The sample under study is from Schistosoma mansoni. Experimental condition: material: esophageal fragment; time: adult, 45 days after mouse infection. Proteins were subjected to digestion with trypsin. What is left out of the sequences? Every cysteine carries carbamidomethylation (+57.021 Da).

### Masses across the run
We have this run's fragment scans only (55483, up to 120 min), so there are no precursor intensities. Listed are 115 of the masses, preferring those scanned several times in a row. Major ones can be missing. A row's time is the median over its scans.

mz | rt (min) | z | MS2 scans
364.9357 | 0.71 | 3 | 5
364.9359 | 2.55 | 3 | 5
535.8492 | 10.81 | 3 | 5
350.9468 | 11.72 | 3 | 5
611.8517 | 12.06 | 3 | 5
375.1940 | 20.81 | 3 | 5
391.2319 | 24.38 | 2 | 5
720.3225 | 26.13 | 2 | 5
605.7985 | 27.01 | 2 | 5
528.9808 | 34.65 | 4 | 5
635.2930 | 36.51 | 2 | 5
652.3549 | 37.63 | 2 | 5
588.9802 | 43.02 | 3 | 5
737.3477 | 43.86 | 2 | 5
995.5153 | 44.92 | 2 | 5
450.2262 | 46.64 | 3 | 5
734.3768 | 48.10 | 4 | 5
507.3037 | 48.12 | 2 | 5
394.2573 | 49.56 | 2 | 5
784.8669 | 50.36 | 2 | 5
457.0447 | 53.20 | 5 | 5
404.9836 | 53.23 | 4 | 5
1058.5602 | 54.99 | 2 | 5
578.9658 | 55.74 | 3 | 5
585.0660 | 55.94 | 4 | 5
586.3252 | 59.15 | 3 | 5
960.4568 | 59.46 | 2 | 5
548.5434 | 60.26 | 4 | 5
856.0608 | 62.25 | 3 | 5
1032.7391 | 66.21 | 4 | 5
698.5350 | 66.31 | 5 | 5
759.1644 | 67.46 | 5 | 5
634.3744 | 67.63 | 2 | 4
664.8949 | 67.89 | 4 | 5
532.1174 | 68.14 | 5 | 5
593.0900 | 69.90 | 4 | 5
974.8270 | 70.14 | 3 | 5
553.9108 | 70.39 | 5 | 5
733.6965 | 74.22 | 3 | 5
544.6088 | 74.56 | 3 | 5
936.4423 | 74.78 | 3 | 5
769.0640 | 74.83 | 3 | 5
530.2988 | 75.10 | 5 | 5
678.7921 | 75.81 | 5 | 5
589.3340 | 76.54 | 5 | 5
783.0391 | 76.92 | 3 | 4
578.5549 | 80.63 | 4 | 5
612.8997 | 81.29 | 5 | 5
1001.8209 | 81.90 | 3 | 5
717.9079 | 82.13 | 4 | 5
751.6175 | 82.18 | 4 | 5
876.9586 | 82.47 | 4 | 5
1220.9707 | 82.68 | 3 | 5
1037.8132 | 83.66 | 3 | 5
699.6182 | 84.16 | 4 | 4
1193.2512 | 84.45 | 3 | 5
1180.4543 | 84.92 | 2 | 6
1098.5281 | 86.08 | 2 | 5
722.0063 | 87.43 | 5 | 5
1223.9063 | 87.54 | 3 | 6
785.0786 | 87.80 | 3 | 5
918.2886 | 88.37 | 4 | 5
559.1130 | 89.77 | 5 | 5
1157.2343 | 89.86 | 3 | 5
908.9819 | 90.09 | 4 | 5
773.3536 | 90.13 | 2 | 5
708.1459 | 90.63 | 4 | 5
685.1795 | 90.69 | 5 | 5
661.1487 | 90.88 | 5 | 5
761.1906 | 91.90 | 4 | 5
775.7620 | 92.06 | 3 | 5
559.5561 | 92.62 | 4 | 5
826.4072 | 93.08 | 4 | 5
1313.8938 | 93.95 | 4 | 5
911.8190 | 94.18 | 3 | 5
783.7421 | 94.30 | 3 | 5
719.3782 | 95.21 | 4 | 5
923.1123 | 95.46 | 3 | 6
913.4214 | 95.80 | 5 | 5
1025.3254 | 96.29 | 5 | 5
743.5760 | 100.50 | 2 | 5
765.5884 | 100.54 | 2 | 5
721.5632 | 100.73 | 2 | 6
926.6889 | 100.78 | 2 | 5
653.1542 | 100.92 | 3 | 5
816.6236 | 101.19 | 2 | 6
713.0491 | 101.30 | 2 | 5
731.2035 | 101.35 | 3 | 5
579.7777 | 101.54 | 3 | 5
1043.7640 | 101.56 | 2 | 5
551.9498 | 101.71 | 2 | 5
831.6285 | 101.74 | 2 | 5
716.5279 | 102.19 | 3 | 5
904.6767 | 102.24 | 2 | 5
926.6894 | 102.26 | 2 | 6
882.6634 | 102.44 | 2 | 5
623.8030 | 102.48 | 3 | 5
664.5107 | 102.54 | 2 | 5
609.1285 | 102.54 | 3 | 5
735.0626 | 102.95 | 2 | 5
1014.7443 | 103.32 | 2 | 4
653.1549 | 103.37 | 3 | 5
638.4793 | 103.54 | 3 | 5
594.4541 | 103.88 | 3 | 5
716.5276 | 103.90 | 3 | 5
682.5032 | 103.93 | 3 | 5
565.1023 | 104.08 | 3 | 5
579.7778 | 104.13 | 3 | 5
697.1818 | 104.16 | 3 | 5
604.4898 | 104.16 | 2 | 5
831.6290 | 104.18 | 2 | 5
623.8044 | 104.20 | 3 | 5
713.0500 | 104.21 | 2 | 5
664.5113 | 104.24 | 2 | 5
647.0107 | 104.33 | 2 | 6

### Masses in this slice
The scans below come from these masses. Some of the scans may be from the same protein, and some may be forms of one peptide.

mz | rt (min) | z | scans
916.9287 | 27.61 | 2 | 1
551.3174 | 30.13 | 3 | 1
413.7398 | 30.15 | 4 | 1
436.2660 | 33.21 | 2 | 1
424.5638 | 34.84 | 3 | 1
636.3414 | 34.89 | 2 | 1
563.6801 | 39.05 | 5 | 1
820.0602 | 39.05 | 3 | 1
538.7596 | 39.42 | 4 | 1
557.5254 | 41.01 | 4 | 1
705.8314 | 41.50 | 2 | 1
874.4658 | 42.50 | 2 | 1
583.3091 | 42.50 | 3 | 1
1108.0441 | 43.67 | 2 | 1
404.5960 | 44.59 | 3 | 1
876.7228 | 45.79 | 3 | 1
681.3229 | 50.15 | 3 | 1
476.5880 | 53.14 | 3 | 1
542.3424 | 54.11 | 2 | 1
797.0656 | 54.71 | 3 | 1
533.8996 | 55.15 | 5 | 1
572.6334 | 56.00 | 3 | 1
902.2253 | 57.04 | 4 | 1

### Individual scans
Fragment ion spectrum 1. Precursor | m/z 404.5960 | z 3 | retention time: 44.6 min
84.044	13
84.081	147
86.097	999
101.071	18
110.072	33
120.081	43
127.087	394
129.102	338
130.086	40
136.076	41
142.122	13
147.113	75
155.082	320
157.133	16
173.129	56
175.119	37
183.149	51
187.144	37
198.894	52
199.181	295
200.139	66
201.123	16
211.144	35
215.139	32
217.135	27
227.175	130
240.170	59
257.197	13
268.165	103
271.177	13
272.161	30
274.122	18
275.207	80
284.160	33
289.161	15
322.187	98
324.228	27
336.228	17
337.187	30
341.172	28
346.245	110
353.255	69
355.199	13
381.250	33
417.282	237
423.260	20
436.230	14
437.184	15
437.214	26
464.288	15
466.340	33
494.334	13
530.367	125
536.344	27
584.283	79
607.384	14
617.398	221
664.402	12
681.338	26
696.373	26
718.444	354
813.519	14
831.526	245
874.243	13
Candidate peptides:
1) GPLILTSLAAKK (confidence 99%)
Peak assignments: 147.11 is y1 | 275.21 is y2 | 346.25 is y3 | 417.28 is y4 | 530.37 is y5 | 617.40 is y6 | 718.44 is y7 | 831.53 is y8 | 155.08 is b2 | 268.17 is b3 | 381.25 is b4 | 494.33 is b5 | 129.10 is y1-18 | 130.09 is y1-17 | 257.20 is y2-18 | 813.52 is y8-18 | 664.40 is b7-18 | 127.09 is a2 | 240.17 is a3 | 353.26 is a4 | 466.34 is a5 | 173.13 is int SL-28 | 183.15 is int PL-28 | 187.14 is int LT-28 | 199.18 is int LI-28 | 200.14 is int AK | 201.12 is int SL | 211.14 is int PL | 215.14 is int LT | 227.18 is int LI | 271.18 is int AAK | 272.16 is int SLA | 324.23 is int PLI | 84.08 is K-17 immonium | 86.10 is L/I immonium

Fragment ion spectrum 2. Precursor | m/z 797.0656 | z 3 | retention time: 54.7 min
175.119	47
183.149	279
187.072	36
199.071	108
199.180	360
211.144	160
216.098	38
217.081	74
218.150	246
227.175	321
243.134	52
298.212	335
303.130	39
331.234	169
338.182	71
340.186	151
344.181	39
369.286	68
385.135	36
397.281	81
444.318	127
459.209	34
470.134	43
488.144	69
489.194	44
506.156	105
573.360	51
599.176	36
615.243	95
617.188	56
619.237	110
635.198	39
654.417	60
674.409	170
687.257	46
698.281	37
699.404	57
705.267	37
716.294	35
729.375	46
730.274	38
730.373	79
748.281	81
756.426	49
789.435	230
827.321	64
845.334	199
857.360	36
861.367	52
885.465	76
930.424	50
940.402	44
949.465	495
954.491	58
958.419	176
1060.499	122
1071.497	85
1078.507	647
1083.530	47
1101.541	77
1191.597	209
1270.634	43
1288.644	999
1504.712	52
Candidate peptides:
1) IIAVSSQGESEPLECDTEIIAK (confidence 99%)
Peak assignments: 218.15 is y2 | 331.23 is y3 | 444.32 is y4 | 573.36 is y5 | 674.41 is y6 | 789.44 is y7 | 949.47 is y8 | 1078.51 is y9 | 1191.60 is y10 | 1288.64 is y11 | 1504.71 is y13 | 227.18 is b2 | 298.21 is b3 | 397.28 is b4 | 699.40 is b7 | 756.43 is b8 | 885.47 is b9 | 1101.54 is b11 | 1060.50 is y9-18 | 1270.63 is y11-18 | 954.49 is b10-18 | 1083.53 is b11-18 | 199.18 is a2 | 369.29 is a4 | 183.15 is int PL-28 | 187.07 is int GE | 199.07 is int ES-18 | 211.14 is int PL | 216.10 is int SQ | 217.08 is int ES | 243.13 is int LE | 303.13 is int SSQ | 340.19 is int EPL | 344.18 is int TEI | 459.21 is int DTEI | 506.16 is int ECDT | 615.24 is int PLECD | 716.29 is int PLECDT

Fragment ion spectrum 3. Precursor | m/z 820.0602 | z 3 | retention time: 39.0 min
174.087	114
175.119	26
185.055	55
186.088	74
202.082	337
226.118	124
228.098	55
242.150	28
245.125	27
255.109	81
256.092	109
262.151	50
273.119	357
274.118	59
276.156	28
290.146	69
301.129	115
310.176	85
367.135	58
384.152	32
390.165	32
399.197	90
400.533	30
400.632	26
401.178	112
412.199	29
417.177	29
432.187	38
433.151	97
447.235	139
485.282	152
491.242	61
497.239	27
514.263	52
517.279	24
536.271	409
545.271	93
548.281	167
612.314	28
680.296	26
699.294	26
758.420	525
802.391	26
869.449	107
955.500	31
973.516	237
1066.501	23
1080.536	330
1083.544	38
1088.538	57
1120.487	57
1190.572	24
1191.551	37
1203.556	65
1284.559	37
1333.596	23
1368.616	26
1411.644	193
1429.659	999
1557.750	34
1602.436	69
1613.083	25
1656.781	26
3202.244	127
Candidate peptides:
1) NSAQLSWNKPEDDGGTPITHYK (confidence 99%)
Peak assignments: 310.18 is y2 | 447.24 is y3 | 548.28 is y4 | 758.42 is y6 | 973.52 is y9 | 1088.54 is y10 | 1203.56 is y11 | 1429.66 is y13 | 1557.75 is y14 | 202.08 is b2 | 273.12 is b3 | 401.18 is b4 | 514.26 is b5 | 955.50 is y9-18 | 1411.64 is y13-18 | 185.06 is b2-17 | 255.11 is b3-18 | 256.09 is b3-17 | 384.15 is b4-17 | 497.24 is b5-17 | 174.09 is a2 | 245.13 is a3 | 242.15 is int QL | 274.12 is int SW | 301.13 is int WN | 612.31 is int PITHY

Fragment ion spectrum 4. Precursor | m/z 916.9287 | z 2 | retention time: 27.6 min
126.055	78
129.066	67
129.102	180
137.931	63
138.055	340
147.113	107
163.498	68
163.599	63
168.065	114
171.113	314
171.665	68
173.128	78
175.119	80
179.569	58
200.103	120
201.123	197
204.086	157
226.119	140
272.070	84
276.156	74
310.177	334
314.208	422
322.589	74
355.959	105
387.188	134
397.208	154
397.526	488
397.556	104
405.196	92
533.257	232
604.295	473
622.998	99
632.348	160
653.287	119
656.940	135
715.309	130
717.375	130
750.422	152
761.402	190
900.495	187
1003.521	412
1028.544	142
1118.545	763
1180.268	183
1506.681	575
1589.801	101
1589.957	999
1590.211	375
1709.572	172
Candidate peptides:
1) TPQCEVDLEEGHKYK (confidence 99%)
Peak assignments: 147.11 is y1 | 310.18 is y2 | 632.35 is y5 | 761.40 is y6 | 1003.52 is y8 | 1118.55 is y9 | 1506.68 is y12 | 715.31 is b6 | 129.10 is y1-18 | 171.11 is a2

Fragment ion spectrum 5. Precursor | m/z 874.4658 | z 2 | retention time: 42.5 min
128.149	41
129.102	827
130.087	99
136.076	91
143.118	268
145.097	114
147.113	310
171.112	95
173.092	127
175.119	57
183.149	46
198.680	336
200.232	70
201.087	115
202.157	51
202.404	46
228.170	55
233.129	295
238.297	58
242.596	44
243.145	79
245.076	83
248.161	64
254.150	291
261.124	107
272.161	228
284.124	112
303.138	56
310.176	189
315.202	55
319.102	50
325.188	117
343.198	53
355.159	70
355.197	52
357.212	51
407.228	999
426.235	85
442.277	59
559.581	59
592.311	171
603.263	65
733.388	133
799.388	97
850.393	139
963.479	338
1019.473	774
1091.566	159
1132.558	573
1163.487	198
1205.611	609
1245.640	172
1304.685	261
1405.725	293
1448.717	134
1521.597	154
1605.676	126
Candidate peptides:
1) GLTATVNKLEEGQPYK (confidence 99%)
Peak assignments: 147.11 is y1 | 310.18 is y2 | 407.23 is y3 | 592.31 is y5 | 850.39 is y7 | 963.48 is y8 | 1091.57 is y9 | 1205.61 is y10 | 1304.69 is y11 | 1405.73 is y12 | 171.11 is b2 | 272.16 is b3 | 343.20 is b4 | 129.10 is y1-18 | 130.09 is y1-17 | 254.15 is b3-18 | 325.19 is b4-18 | 426.24 is b5-18 | 143.12 is a2 | 315.20 is a4 | 145.10 is int TA-28 | 173.09 is int TA | 233.13 is int PY-28 | 243.15 is int NK | 261.12 is int PY | 136.08 is Y immonium
Probable second peptide in the scan: AEATEIIGNDEAVTGTR (2+, m/z 873.93): 175.12 is y1 | 201.09 is b2 | 733.39 is y7 | 1019.47 is y10 | 1132.56 is y11 | 1245.64 is y12

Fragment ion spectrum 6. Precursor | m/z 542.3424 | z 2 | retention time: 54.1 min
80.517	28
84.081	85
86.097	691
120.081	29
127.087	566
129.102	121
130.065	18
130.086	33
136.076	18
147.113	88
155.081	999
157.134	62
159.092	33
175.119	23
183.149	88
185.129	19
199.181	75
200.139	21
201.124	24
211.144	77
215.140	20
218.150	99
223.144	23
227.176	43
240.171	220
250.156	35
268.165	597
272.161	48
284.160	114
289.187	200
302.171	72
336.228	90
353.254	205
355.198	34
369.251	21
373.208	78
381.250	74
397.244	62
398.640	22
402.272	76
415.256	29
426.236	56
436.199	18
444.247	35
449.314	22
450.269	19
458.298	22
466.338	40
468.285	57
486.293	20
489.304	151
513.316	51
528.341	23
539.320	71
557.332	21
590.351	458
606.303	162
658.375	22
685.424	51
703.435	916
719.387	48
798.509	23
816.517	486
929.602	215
Against scan 1, this peptide measures about 128.10 Da lighter. Recurring here: scan 1's b2, b3, b4 and y1. Moved by the same mass: that scan's y3 to 218.15 (y2 here), y4 to 289.19 (y3 here), y5 to 402.27 (y4 here), y6 to 489.30 (y5 here), y7 to 590.35 (y6 here).
Candidate peptides:
1) GPLILTSLAAK (confidence 99%)
Peak assignments: 147.11 is y1 | 218.15 is y2 | 289.19 is y3 | 402.27 is y4 | 489.30 is y5 | 590.35 is y6 | 703.44 is y7 | 816.52 is y8 | 929.60 is y9 | 155.08 is b2 | 268.17 is b3 | 381.25 is b4 | 129.10 is y1-18 | 130.09 is y1-17 | 200.14 is y2-18 | 201.12 is y2-17 | 272.16 is y3-17 | 685.42 is y7-18 | 798.51 is y8-18 | 250.16 is b3-18 | 127.09 is a2 | 240.17 is a3 | 353.25 is a4 | 157.13 is int LA-28 | 183.15 is int PL-28 | 185.13 is int LA | 199.18 is int LI-28 | 211.14 is int PL | 215.14 is int LT | 227.18 is int LI | 284.16 is int LTS-18 | 302.17 is int LTS | 373.21 is int TSLA | 415.26 is int ILTS | 84.08 is K-17 immonium | 86.10 is L/I immonium

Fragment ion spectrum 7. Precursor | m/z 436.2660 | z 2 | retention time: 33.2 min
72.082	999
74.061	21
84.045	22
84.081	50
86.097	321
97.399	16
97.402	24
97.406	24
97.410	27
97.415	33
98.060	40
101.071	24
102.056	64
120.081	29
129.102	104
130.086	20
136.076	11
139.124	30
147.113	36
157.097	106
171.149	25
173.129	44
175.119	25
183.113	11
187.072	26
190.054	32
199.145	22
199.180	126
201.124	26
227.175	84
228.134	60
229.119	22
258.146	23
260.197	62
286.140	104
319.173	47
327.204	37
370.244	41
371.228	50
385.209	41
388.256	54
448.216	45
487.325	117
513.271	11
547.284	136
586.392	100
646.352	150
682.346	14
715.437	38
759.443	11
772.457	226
Candidate peptides:
1) VGEVVQLK (confidence 99%)
Peak assignments: 147.11 is y1 | 260.20 is y2 | 388.26 is y3 | 487.33 is y4 | 586.39 is y5 | 715.44 is y6 | 772.46 is y7 | 157.10 is b2 | 286.14 is b3 | 385.21 is b4 | 130.09 is y1-17 | 370.24 is y3-18 | 371.23 is y3-17 | 129.10 is a2 | 258.15 is a3 | 171.15 is int VV-28 | 187.07 is int GE | 199.15 is int VV | 201.12 is int EV-28 | 228.13 is int VQ | 229.12 is int EV | 327.20 is int VVQ | 72.08 is V immonium | 84.05 is E-18 immonium | 84.08 is K-17 immonium | 86.10 is L/I immonium | 101.07 is Q immonium | 102.06 is E immonium

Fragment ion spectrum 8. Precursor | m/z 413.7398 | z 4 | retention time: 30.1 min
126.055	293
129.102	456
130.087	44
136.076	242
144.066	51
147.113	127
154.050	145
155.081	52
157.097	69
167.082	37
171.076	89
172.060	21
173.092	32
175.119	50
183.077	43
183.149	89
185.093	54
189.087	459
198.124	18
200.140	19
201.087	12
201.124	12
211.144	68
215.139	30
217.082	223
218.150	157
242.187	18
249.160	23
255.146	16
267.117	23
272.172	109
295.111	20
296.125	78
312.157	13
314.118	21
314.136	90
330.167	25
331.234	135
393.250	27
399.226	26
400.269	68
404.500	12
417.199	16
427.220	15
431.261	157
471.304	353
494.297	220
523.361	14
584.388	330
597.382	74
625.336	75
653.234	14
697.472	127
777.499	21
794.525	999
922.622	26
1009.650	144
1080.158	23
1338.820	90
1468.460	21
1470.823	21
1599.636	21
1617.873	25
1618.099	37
Candidate peptides:
1) SEPSEISKPLIAKPR (confidence 99%)
Peak assignments: 175.12 is y1 | 272.17 is y2 | 400.27 is y3 | 471.30 is y4 | 584.39 is y5 | 697.47 is y6 | 794.53 is y7 | 922.62 is y8 | 1009.65 is y9 | 1338.82 is y12 | 217.08 is b2 | 314.14 is b3 | 255.15 is y2-17 | 777.50 is y7-17 | 296.13 is b3-18 | 189.09 is a2 | 157.10 is int PS-28 | 167.08 is int PS-18 | 183.15 is int PL-28 | 185.09 is int PS | 200.14 is int AK | 201.12 is int IS | 211.14 is int PL | 312.16 is int SEI-18 | 330.17 is int SEI | 417.20 is int SEIS | 427.22 is int PSEI | 523.36 is int PLIAK

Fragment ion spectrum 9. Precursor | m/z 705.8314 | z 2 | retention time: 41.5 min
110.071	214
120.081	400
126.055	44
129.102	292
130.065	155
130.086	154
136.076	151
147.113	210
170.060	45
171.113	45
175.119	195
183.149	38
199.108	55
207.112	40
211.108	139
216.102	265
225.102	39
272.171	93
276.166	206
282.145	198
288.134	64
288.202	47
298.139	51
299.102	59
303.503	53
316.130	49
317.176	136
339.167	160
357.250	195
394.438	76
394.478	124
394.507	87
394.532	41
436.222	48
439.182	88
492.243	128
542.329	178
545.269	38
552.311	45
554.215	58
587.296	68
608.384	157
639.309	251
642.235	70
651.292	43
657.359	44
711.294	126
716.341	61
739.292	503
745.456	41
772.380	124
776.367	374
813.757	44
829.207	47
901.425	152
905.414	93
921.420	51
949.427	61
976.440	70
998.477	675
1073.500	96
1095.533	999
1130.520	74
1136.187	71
Candidate peptides:
1) WEPPEDDGGAPIK (confidence 99%)
Peak assignments: 147.11 is y1 | 357.25 is y3 | 542.33 is y6 | 657.36 is y7 | 772.38 is y8 | 901.43 is y9 | 998.48 is y10 | 1095.53 is y11 | 316.13 is b2 | 129.10 is y1-18 | 130.09 is y1-17 | 288.13 is a2 | 439.18 is int PPED

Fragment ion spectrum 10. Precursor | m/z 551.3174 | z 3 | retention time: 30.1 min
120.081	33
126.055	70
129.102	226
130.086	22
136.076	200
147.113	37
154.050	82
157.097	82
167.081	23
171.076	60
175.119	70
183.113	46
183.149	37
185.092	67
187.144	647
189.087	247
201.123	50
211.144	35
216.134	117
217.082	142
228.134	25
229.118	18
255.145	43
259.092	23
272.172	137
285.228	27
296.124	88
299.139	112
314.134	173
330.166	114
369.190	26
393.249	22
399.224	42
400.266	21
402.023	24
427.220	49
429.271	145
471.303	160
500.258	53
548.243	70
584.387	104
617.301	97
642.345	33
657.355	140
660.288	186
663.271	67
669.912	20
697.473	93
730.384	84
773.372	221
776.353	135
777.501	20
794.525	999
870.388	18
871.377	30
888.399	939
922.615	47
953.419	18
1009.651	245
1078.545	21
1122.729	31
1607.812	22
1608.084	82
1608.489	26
Same neutral mass as scan 8, at another charge and at about the same time. The peaks in common include that scan's y2, y3, y4, y5, y6, y7, y8 and y9.
Candidate peptides:
1) SEPSEISKPLIAKPR (confidence 99%)
Peak assignments: 175.12 is y1 | 272.17 is y2 | 400.27 is y3 | 471.30 is y4 | 584.39 is y5 | 697.47 is y6 | 794.53 is y7 | 922.62 is y8 | 1009.65 is y9 | 1122.73 is y10 | 669.91 is y12(2+) | 217.08 is b2 | 314.13 is b3 | 255.15 is y2-17 | 777.50 is y7-17 | 296.12 is b3-18 | 189.09 is a2 | 427.22 is int PSEI | 642.35 is int PSEISK
Probable second peptide in the scan: TIDLCNNPR (2+, m/z 551.77): 330.17 is b3 | 500.26 is y4 | 660.29 is y5 | 773.37 is y6 | 888.40 is y7

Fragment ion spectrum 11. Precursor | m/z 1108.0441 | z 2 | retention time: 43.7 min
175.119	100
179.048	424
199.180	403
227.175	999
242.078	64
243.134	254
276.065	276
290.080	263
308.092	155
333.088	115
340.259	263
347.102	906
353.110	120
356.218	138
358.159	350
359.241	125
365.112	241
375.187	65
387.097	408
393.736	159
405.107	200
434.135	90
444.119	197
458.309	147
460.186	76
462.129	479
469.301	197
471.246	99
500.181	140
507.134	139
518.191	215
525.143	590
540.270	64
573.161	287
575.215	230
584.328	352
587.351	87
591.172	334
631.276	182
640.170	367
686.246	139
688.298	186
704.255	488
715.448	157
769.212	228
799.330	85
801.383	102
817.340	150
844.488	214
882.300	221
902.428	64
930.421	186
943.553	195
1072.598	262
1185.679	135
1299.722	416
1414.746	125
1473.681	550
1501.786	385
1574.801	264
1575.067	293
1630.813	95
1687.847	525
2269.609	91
Candidate peptides:
1) AVNNEGESDNLEVEKEVLAR (confidence 99%)
Peak assignments: 175.12 is y1 | 359.24 is y3 | 458.31 is y4 | 587.35 is y5 | 715.45 is y6 | 844.49 is y7 | 943.55 is y8 | 1072.60 is y9 | 1185.68 is y10 | 1299.72 is y11 | 1414.75 is y12 | 1501.79 is y13 | 1630.81 is y14 | 1687.85 is y15

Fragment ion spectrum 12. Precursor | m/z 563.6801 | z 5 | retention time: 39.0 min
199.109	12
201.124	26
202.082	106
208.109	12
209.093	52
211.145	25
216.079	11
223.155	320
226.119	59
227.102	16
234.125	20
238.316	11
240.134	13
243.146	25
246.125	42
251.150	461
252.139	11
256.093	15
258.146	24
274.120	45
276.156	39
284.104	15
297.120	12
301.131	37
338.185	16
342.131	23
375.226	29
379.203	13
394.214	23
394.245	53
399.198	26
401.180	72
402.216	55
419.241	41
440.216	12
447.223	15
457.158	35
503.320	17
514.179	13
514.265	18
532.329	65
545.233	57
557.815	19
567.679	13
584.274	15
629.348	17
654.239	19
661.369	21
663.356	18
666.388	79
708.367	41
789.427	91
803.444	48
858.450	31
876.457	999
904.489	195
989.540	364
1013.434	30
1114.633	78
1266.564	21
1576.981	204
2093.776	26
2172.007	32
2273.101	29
Compared with scan 3, this peptide measures about 356.21 Da heavier. Recurring here: that scan's b2, b4 and b5. Shifted by that mass: that scan's y2 to 666.39 (y5 here), y3 to 803.44 (y6 here), y4 to 904.49 (y7 here), y6 to 1114.63 (y9 here).
Candidate peptides:
1) NSAQLSWNKPEDDGGTPITHYKVEK (confidence 90%)
Peak assignments: 276.16 is y2 | 375.23 is y3 | 503.32 is y4 | 666.39 is y5 | 803.44 is y6 | 904.49 is y7 | 1114.63 is y9 | 557.82 is y9(2+) | 202.08 is b2 | 401.18 is b4 | 514.27 is b5 | 258.15 is y2-18 | 256.09 is b3-17 | 584.27 is b6-17

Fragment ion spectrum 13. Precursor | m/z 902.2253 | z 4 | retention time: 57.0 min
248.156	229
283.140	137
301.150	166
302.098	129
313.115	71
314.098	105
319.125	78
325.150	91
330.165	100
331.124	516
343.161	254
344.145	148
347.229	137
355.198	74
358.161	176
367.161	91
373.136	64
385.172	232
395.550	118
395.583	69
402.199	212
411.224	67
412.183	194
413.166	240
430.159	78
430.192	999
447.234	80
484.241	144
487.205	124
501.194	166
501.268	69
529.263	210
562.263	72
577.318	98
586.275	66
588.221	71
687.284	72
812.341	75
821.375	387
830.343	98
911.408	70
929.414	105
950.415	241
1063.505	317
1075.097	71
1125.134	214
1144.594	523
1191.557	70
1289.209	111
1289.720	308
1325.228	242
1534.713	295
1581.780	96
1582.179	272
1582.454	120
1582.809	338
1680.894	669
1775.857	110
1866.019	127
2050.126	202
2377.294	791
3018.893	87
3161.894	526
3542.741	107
Candidate peptides:
1) VSNEVGEDQASIEVVALGKPSRPVPPMEITEVTK (confidence 90%)
Peak assignments: 248.16 is y2 | 347.23 is y3 | 577.32 is y5 | 1144.59 is y10 | 1680.89 is y15 | 1866.02 is y17 | 2050.13 is y19 | 1075.10 is y20(2+) | 2377.29 is y22 | 1289.21 is y24(2+) | 301.15 is b3 | 430.19 is b4 | 529.26 is b5 | 586.28 is b6 | 830.34 is b8 | 283.14 is b3-18 | 412.18 is b4-18 | 413.17 is b4-17 | 812.34 is b8-18 | 402.20 is a4 | 501.27 is a5 | 302.10 is int GED | 313.12 is int SNE-18 | 325.15 is int NEV-18 | 330.17 is int SIE | 331.12 is int SNE | 343.16 is int NEV | 373.14 is int EDQ | 430.16 is int GEDQ | 1289.72 is y24(2+) 13C
Probable second peptide in the scan: LEDEVEDVLQSQQQLESTADYHK (3+, m/z 902.09): 358.16 is b3 | 447.23 is y3 | 487.21 is b4 | 562.26 is y4 | 821.38 is y7 | 950.42 is y8 | 1063.51 is y9 | 1191.56 is y10 | 1534.71 is y13 | 1775.86 is y15

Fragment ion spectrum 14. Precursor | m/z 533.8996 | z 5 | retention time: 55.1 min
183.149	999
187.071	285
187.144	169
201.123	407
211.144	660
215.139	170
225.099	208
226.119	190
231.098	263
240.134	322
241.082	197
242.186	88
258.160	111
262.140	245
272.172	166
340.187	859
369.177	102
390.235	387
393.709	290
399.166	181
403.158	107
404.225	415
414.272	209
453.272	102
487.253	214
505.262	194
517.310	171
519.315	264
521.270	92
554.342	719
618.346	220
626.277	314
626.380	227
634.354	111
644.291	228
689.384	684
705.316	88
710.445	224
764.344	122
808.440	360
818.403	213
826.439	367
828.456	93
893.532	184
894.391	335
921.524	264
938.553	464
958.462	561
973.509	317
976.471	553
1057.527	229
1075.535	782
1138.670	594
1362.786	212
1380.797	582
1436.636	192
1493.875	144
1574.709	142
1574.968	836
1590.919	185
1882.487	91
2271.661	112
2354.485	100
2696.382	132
Candidate peptides:
1) LKNEFGEASVPLELTVLDRPGKPR (confidence 99%)
Peak assignments: 272.17 is y2 | 554.34 is y5 | 710.45 is y6 | 938.55 is y8 | 519.32 is y9(2+) | 1138.67 is y10 | 626.38 is y11(2+) | 1380.80 is y12 | 1493.88 is y13 | 1590.92 is y14 | 242.19 is b2 | 818.40 is b7 | 976.47 is b9 | 1075.54 is b10 | 808.44 is y7-17 | 921.52 is y8-17 | 1362.79 is y12-18 | 958.46 is b9-18 | 1057.53 is b10-18 | 340.19 is int PLE | 453.27 is int PLEL

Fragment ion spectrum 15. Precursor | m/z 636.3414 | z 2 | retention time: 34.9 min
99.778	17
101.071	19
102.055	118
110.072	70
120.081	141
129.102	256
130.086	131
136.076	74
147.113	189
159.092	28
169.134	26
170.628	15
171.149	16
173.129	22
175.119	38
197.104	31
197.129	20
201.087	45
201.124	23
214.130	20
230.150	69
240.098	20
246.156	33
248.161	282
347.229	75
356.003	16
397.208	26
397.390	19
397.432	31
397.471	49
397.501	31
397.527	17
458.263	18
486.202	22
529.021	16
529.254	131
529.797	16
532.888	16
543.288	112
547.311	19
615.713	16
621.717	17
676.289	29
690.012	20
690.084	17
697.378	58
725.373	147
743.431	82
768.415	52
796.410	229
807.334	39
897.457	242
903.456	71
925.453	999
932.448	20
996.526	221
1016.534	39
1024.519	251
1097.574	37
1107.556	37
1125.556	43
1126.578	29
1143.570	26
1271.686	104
Candidate peptides:
1) GRWEPVAEVTK (confidence 99%)
Peak assignments: 147.11 is y1 | 248.16 is y2 | 347.23 is y3 | 547.31 is y5 | 743.43 is y7 | 214.13 is b2 | 529.25 is b4 | 725.37 is b6 | 796.41 is b7 | 925.45 is b8 | 1024.52 is b9 | 129.10 is y1-18 | 130.09 is y1-17 | 230.15 is y2-18 | 458.26 is y4-18 | 197.10 is b2-17 | 1107.56 is b10-18 | 697.38 is a6 | 768.42 is a7 | 897.46 is a8 | 996.53 is a9 | 169.13 is int PV-28 | 173.13 is int VT-28 | 197.13 is int PV | 201.09 is int AE | 201.12 is int VT | 397.21 is int EPVA | 102.06 is E immonium | 159.09 is W immonium

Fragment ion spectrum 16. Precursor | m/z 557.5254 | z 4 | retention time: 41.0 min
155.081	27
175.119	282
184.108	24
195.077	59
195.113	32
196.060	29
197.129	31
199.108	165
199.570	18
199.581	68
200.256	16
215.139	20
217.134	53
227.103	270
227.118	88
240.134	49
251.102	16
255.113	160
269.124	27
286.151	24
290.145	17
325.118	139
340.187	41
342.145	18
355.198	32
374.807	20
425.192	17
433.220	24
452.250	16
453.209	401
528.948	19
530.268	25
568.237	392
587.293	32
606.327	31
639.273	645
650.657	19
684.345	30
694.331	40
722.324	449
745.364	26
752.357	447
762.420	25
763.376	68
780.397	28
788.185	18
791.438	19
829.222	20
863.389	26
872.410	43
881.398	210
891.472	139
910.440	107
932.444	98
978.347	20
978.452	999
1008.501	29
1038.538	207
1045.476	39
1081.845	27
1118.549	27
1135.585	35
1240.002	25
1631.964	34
Candidate peptides:
1) NPFERPGPPEKPEIADYDR (confidence 99%)
Peak assignments: 175.12 is y1 | 290.15 is y2 | 453.21 is y3 | 568.24 is y4 | 639.27 is y5 | 752.36 is y6 | 881.40 is y7 | 978.45 is y8 | 1008.50 is y17(2+) | 863.39 is y7-18 | 195.08 is b2-17 | 342.15 is b3-17 | 184.11 is a2 | 155.08 is int PG | 195.11 is int PP | 199.11 is int PE-28 | 227.10 is int PE | 286.15 is int ER | 340.19 is int PEI | 355.20 is int PEK | 433.22 is int FER | 452.25 is int PPEK | 530.27 is int PFER | 606.33 is int PGPPEK | 684.35 is int PFERPG

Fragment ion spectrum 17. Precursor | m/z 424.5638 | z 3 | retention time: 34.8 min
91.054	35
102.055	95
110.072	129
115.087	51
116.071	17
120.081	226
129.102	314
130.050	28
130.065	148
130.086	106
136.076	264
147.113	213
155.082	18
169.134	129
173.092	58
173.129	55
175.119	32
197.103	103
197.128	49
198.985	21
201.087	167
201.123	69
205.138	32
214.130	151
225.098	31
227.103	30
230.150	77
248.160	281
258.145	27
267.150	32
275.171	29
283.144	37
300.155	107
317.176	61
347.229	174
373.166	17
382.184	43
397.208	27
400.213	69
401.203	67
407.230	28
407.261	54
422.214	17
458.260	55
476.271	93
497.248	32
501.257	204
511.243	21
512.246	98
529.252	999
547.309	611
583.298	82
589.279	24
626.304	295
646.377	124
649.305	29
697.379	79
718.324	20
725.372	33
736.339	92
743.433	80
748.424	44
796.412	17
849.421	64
Same neutral mass as scan 15, in a different charge state and at about the same time. Shared peaks include that scan's b4, b6, b7, y1, y2, y3, y5 and y7.
Candidate peptides:
1) GRWEPVAEVTK (confidence 99%)
Peak assignments: 147.11 is y1 | 248.16 is y2 | 347.23 is y3 | 476.27 is y4 | 547.31 is y5 | 646.38 is y6 | 743.43 is y7 | 214.13 is b2 | 400.21 is b3 | 529.25 is b4 | 626.30 is b5 | 725.37 is b6 | 796.41 is b7 | 129.10 is y1-18 | 130.09 is y1-17 | 230.15 is y2-18 | 116.07 is y2-17(2+) | 458.26 is y4-18 | 197.10 is b2-17 | 511.24 is b4-18 | 501.26 is a4 | 697.38 is a6 | 169.13 is int PV-28 | 173.09 is int AE-28 | 173.13 is int VT-28 | 197.13 is int PV | 201.09 is int AE | 201.12 is int VT | 227.10 is int EP | 300.16 is int VAE | 397.21 is int EPVA | 401.20 is int AEVT | 102.06 is E immonium
Probable second peptide in the scan: KFFLSHSSYR (3+, m/z 424.56): 175.12 is y1 | 512.25 is y4 | 649.31 is y5 | 736.34 is y6 | 849.42 is y7

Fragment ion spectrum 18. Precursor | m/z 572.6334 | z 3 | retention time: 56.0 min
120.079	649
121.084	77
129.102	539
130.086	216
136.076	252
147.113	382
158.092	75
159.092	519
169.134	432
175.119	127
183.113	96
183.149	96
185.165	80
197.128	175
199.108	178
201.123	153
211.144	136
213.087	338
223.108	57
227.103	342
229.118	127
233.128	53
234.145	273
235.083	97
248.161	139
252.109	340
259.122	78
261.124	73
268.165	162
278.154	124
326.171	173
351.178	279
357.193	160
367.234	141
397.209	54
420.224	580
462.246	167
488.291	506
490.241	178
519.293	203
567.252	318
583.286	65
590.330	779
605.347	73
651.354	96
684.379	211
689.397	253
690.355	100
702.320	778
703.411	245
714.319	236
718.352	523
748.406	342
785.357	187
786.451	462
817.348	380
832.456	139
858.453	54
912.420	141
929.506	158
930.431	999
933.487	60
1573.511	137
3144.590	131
Candidate peptides:
1) LDFRGEPDPVAVWSK (confidence 90%)
Peak assignments: 147.11 is y1 | 234.15 is y2 | 420.22 is y3 | 519.29 is y4 | 590.33 is y5 | 689.40 is y6 | 786.45 is y7 | 229.12 is b2 | 718.35 is b6 | 930.43 is b8 | 129.10 is y1-18 | 130.09 is y1-17 | 912.42 is b8-18 | 201.12 is a2 | 690.36 is a6 | 268.17 is int PVA | 357.19 is int AVW | 367.23 is int PVAV | 490.24 is int FRGE | 120.08 is F immonium | 159.09 is W immonium | 121.08 is F immonium 13C
Probable second peptide in the scan: KAGWQIVNAPYPLMK (3+, m/z 572.65): 278.15 is y2 | 488.29 is y4 | 651.35 is y5 | 684.38 is b6 | 748.41 is y6 | 933.49 is y8

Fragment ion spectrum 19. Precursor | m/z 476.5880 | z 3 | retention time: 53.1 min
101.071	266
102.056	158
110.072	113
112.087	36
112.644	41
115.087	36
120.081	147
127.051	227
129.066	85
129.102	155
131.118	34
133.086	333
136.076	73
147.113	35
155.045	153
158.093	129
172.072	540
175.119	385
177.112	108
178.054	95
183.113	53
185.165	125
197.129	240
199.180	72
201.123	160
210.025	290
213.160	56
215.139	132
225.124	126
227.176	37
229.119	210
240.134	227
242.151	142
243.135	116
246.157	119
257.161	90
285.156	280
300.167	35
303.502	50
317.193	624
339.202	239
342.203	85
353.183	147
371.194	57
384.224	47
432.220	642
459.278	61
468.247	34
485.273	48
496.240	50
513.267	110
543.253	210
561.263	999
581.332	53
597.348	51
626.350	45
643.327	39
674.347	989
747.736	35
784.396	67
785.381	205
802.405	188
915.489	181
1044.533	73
Candidate peptides:
1) GNIVELQLEDAAR (confidence 99%)
Peak assignments: 175.12 is y1 | 246.16 is y2 | 317.19 is y3 | 432.22 is y4 | 561.26 is y5 | 674.35 is y6 | 802.41 is y7 | 915.49 is y8 | 1044.53 is y9 | 172.07 is b2 | 285.16 is b3 | 384.22 is b4 | 513.27 is b5 | 626.35 is b6 | 158.09 is y1-17 | 300.17 is y3-17 | 543.25 is y5-18 | 784.40 is y7-18 | 785.38 is y7-17 | 155.05 is b2-17 | 496.24 is b5-17 | 257.16 is a3 | 485.27 is a5 | 185.17 is int IV-28 | 201.12 is int VE-28 | 213.16 is int IV | 215.14 is int EL-28 | 225.12 is int EL-18 | 229.12 is int VE | 242.15 is int LQ | 243.14 is int EL | 342.20 is int IVE | 353.18 is int ELQ-18 | 371.19 is int ELQ | 101.07 is Q immonium | 102.06 is E immonium | 112.09 is R-17 immonium

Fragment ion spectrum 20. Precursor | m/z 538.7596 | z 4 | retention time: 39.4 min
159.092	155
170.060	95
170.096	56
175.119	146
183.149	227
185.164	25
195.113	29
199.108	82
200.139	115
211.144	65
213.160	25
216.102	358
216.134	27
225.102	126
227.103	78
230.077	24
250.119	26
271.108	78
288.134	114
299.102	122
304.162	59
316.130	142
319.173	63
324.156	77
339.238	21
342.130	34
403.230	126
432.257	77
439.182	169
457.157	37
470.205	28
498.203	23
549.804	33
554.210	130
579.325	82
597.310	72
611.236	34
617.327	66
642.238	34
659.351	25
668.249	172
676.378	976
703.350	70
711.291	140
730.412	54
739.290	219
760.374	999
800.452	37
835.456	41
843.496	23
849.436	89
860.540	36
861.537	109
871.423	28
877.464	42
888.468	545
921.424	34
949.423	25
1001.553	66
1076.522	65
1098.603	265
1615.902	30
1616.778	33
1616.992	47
Against scan 9, this peptide measures about 741.36 Da heavier. Shared peaks include that scan's b2. Moved by the same mass: scan 9's y1 to 888.47 (y7 here), y3 to 1098.60 (y9 here).
Candidate peptides:
1) WEPPEDDGGAPIKGYHVER (confidence 99%)
Peak assignments: 175.12 is y1 | 304.16 is y2 | 403.23 is y3 | 703.35 is y5 | 760.37 is y6 | 888.47 is y7 | 1001.55 is y8 | 1098.60 is y9 | 549.80 is y9(2+) | 316.13 is b2 | 288.13 is a2 | 230.08 is int DGG | 324.16 is int EPP | 339.24 is int PIK | 342.13 is int PED | 439.18 is int PPED | 457.16 is int PEDD | 554.21 is int PPEDD | 159.09 is W immonium

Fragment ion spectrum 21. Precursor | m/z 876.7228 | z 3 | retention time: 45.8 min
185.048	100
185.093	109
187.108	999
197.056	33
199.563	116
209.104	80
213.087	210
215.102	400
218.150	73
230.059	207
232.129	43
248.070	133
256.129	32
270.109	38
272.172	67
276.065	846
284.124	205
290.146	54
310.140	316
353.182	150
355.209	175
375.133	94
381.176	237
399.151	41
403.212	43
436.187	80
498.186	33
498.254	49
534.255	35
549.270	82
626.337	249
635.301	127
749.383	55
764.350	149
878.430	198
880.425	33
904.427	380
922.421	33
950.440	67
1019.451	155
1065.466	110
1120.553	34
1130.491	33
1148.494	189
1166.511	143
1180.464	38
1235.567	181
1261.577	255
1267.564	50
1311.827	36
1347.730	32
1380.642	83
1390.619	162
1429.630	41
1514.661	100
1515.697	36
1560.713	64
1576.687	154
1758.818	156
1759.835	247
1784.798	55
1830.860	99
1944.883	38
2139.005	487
Candidate peptides:
1) DVCDPPDAPTGLEIEDYDRDHAK (confidence 99%)
Peak assignments: 218.15 is y2 | 355.21 is y3 | 626.34 is y5 | 904.43 is y7 | 1019.45 is y8 | 1148.49 is y9 | 1261.58 is y10 | 1390.62 is y11 | 1560.71 is y13 | 1758.82 is y15 | 1944.88 is y17 | 2139.01 is y19 | 215.10 is b2 | 375.13 is b3 | 1130.49 is y9-18 | 187.11 is a2 | 185.09 is int DP-28 | 209.10 is int HA | 213.09 is int DP | 248.07 is int CD-28 | 256.13 is int PTG | 276.07 is int CD | 284.12 is int PDA | 310.14 is int DPP | 381.18 is int PPDA | 498.25 is int PTGLE | 1759.84 is y15 13C

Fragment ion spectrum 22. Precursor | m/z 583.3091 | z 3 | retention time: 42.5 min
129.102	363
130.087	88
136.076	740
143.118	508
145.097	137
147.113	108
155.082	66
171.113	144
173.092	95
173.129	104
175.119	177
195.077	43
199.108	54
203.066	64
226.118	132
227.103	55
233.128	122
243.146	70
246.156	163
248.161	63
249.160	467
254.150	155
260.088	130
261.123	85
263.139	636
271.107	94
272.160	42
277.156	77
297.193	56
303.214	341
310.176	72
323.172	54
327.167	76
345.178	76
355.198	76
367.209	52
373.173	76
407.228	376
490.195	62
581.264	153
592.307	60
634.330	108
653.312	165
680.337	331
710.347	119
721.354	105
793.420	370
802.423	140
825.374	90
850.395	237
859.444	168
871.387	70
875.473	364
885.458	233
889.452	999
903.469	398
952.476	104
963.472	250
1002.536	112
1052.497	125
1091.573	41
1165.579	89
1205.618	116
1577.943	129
Same neutral mass as scan 5, in a different charge state and at about the same time. Shared peaks include scan 5's y1, y2, y3, y5, y7, y8, y9 and y10.
Candidate peptides:
1) GLTATVNKLEEGQPYK (confidence 90%)
Peak assignments: 147.11 is y1 | 310.18 is y2 | 407.23 is y3 | 592.31 is y5 | 721.35 is y6 | 850.40 is y7 | 963.47 is y8 | 1091.57 is y9 | 1205.62 is y10 | 171.11 is b2 | 272.16 is b3 | 129.10 is y1-18 | 130.09 is y1-17 | 254.15 is b3-18 | 143.12 is a2 | 136.08 is Y immonium
Probable second peptide in the scan: YLSNRPATPF (2+, m/z 583.30): 263.14 is y2 | 277.16 is b2 | 634.33 is b5 | 802.42 is b7 | 889.45 is y8 | 903.47 is b8 | 1002.54 is y9

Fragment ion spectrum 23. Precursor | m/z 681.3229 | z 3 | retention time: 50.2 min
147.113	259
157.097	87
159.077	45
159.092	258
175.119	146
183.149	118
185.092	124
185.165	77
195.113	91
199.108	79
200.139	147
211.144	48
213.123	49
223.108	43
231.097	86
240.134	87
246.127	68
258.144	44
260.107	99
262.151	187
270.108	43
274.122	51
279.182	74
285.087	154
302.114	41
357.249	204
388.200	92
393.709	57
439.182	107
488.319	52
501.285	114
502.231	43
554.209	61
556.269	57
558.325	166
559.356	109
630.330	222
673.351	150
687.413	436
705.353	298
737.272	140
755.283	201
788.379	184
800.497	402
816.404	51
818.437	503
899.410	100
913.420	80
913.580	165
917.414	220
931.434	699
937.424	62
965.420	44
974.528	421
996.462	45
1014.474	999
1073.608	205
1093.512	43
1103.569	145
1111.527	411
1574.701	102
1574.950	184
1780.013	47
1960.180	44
Candidate peptides:
1) KCVLEWDPPEDDGGSPIK (confidence 99%)
Peak assignments: 147.11 is y1 | 357.25 is y3 | 558.33 is y6 | 673.35 is y7 | 788.38 is y8 | 917.41 is y9 | 1014.47 is y10 | 1111.53 is y11 | 556.27 is y11(2+) | 388.20 is b3 | 501.29 is b4 | 630.33 is b5 | 816.40 is b6 | 931.43 is b7 | 899.41 is y9-18 | 996.46 is y10-18 | 1093.51 is y11-18 | 913.42 is b7-18 | 157.10 is int SP-28 | 183.15 is int PI-28 | 185.09 is int SP | 195.11 is int PP | 211.14 is int PI | 260.11 is int CV | 302.11 is int WD | 439.18 is int DPPE | 502.23 is int CVLE | 554.21 is int PPEDD | 159.09 is W immonium

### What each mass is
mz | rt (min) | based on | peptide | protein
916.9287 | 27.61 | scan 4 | TPQCEVDLEEGHKYK | non-specific serine/threonine protein kinase (A0A5K4ELN3)
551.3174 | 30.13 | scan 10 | SEPSEISKPLIAKPR | non-specific serine/threonine protein kinase (A0A5K4ELN3)
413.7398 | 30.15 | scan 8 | SEPSEISKPLIAKPR | non-specific serine/threonine protein kinase (A0A5K4ELN3)
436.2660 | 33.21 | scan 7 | VGEVVQLK | non-specific serine/threonine protein kinase (A0A5K4ELN3)
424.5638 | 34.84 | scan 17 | GRWEPVAEVTK | non-specific serine/threonine protein kinase (A0A5K4ELN3)
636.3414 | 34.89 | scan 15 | GRWEPVAEVTK | non-specific serine/threonine protein kinase (A0A5K4ELN3)
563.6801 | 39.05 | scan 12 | NSAQLSWNKPEDDGGTPITHYKVEK | non-specific serine/threonine protein kinase (A0A5K4ELN3)
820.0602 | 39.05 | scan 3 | NSAQLSWNKPEDDGGTPITHYK | non-specific serine/threonine protein kinase (A0A5K4ELN3)
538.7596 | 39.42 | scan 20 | WEPPEDDGGAPIKGYHVER | non-specific serine/threonine protein kinase (A0A5K4ELN3)
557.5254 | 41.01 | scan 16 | NPFERPGPPEKPEIADYDR | non-specific serine/threonine protein kinase (A0A5K4ELN3)
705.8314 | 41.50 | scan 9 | WEPPEDDGGAPIK | non-specific serine/threonine protein kinase (A0A5K4ELN3)
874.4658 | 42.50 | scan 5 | GLTATVNKLEEGQPYK | non-specific serine/threonine protein kinase (A0A5K4ELN3)
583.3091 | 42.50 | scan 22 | GLTATVNKLEEGQPYK | non-specific serine/threonine protein kinase (A0A5K4ELN3)
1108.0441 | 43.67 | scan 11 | AVNNEGESDNLEVEKEVLAR | non-specific serine/threonine protein kinase (A0A5K4ELN3)
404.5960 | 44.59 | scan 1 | GPLILTSLAAKK | non-specific serine/threonine protein kinase (A0A5K4ELN3)
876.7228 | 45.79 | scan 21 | DVCDPPDAPTGLEIEDYDRDHAK | non-specific serine/threonine protein kinase (A0A5K4ELN3)
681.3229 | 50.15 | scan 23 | KCVLEWDPPEDDGGSPIK | non-specific serine/threonine protein kinase (A0A5K4ELN3)
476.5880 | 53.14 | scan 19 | GNIVELQLEDAAR | non-specific serine/threonine protein kinase (A0A5K4ELN3)
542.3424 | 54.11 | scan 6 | GPLILTSLAAK | non-specific serine/threonine protein kinase (A0A5K4ELN3)
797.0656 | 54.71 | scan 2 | IIAVSSQGESEPLECDTEIIAK | non-specific serine/threonine protein kinase (A0A5K4ELN3)
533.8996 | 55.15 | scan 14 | LKNEFGEASVPLELTVLDRPGKPR | non-specific serine/threonine protein kinase (A0A5K4ELN3)
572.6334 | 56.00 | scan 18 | LDFRGEPDPVAVWSK | non-specific serine/threonine protein kinase (A0A5K4ELN3)
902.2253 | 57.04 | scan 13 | VSNEVGEDQASIEVVALGKPSRPVPPMEITEVTK | non-specific serine/threonine protein kinase (A0A5K4ELN3)

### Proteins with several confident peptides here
- Scans 1, 2, 3, 4, 5, 6, 7, 8, 9, 10, 11, 12, 13, 14, 15, 16, 17, 18, 19, 20, 21, 22 and 23: 20 peptides of non-specific serine/threonine protein kinase (A0A5K4ELN3). These scans cover residues 1018-1030, 1040-1092, 1114-1128, 1133-1175, 1238-1252, 1270-1292, 1331-1389, 1395-1421, 1424-1464 and 1471-1489 of its 6393 residues.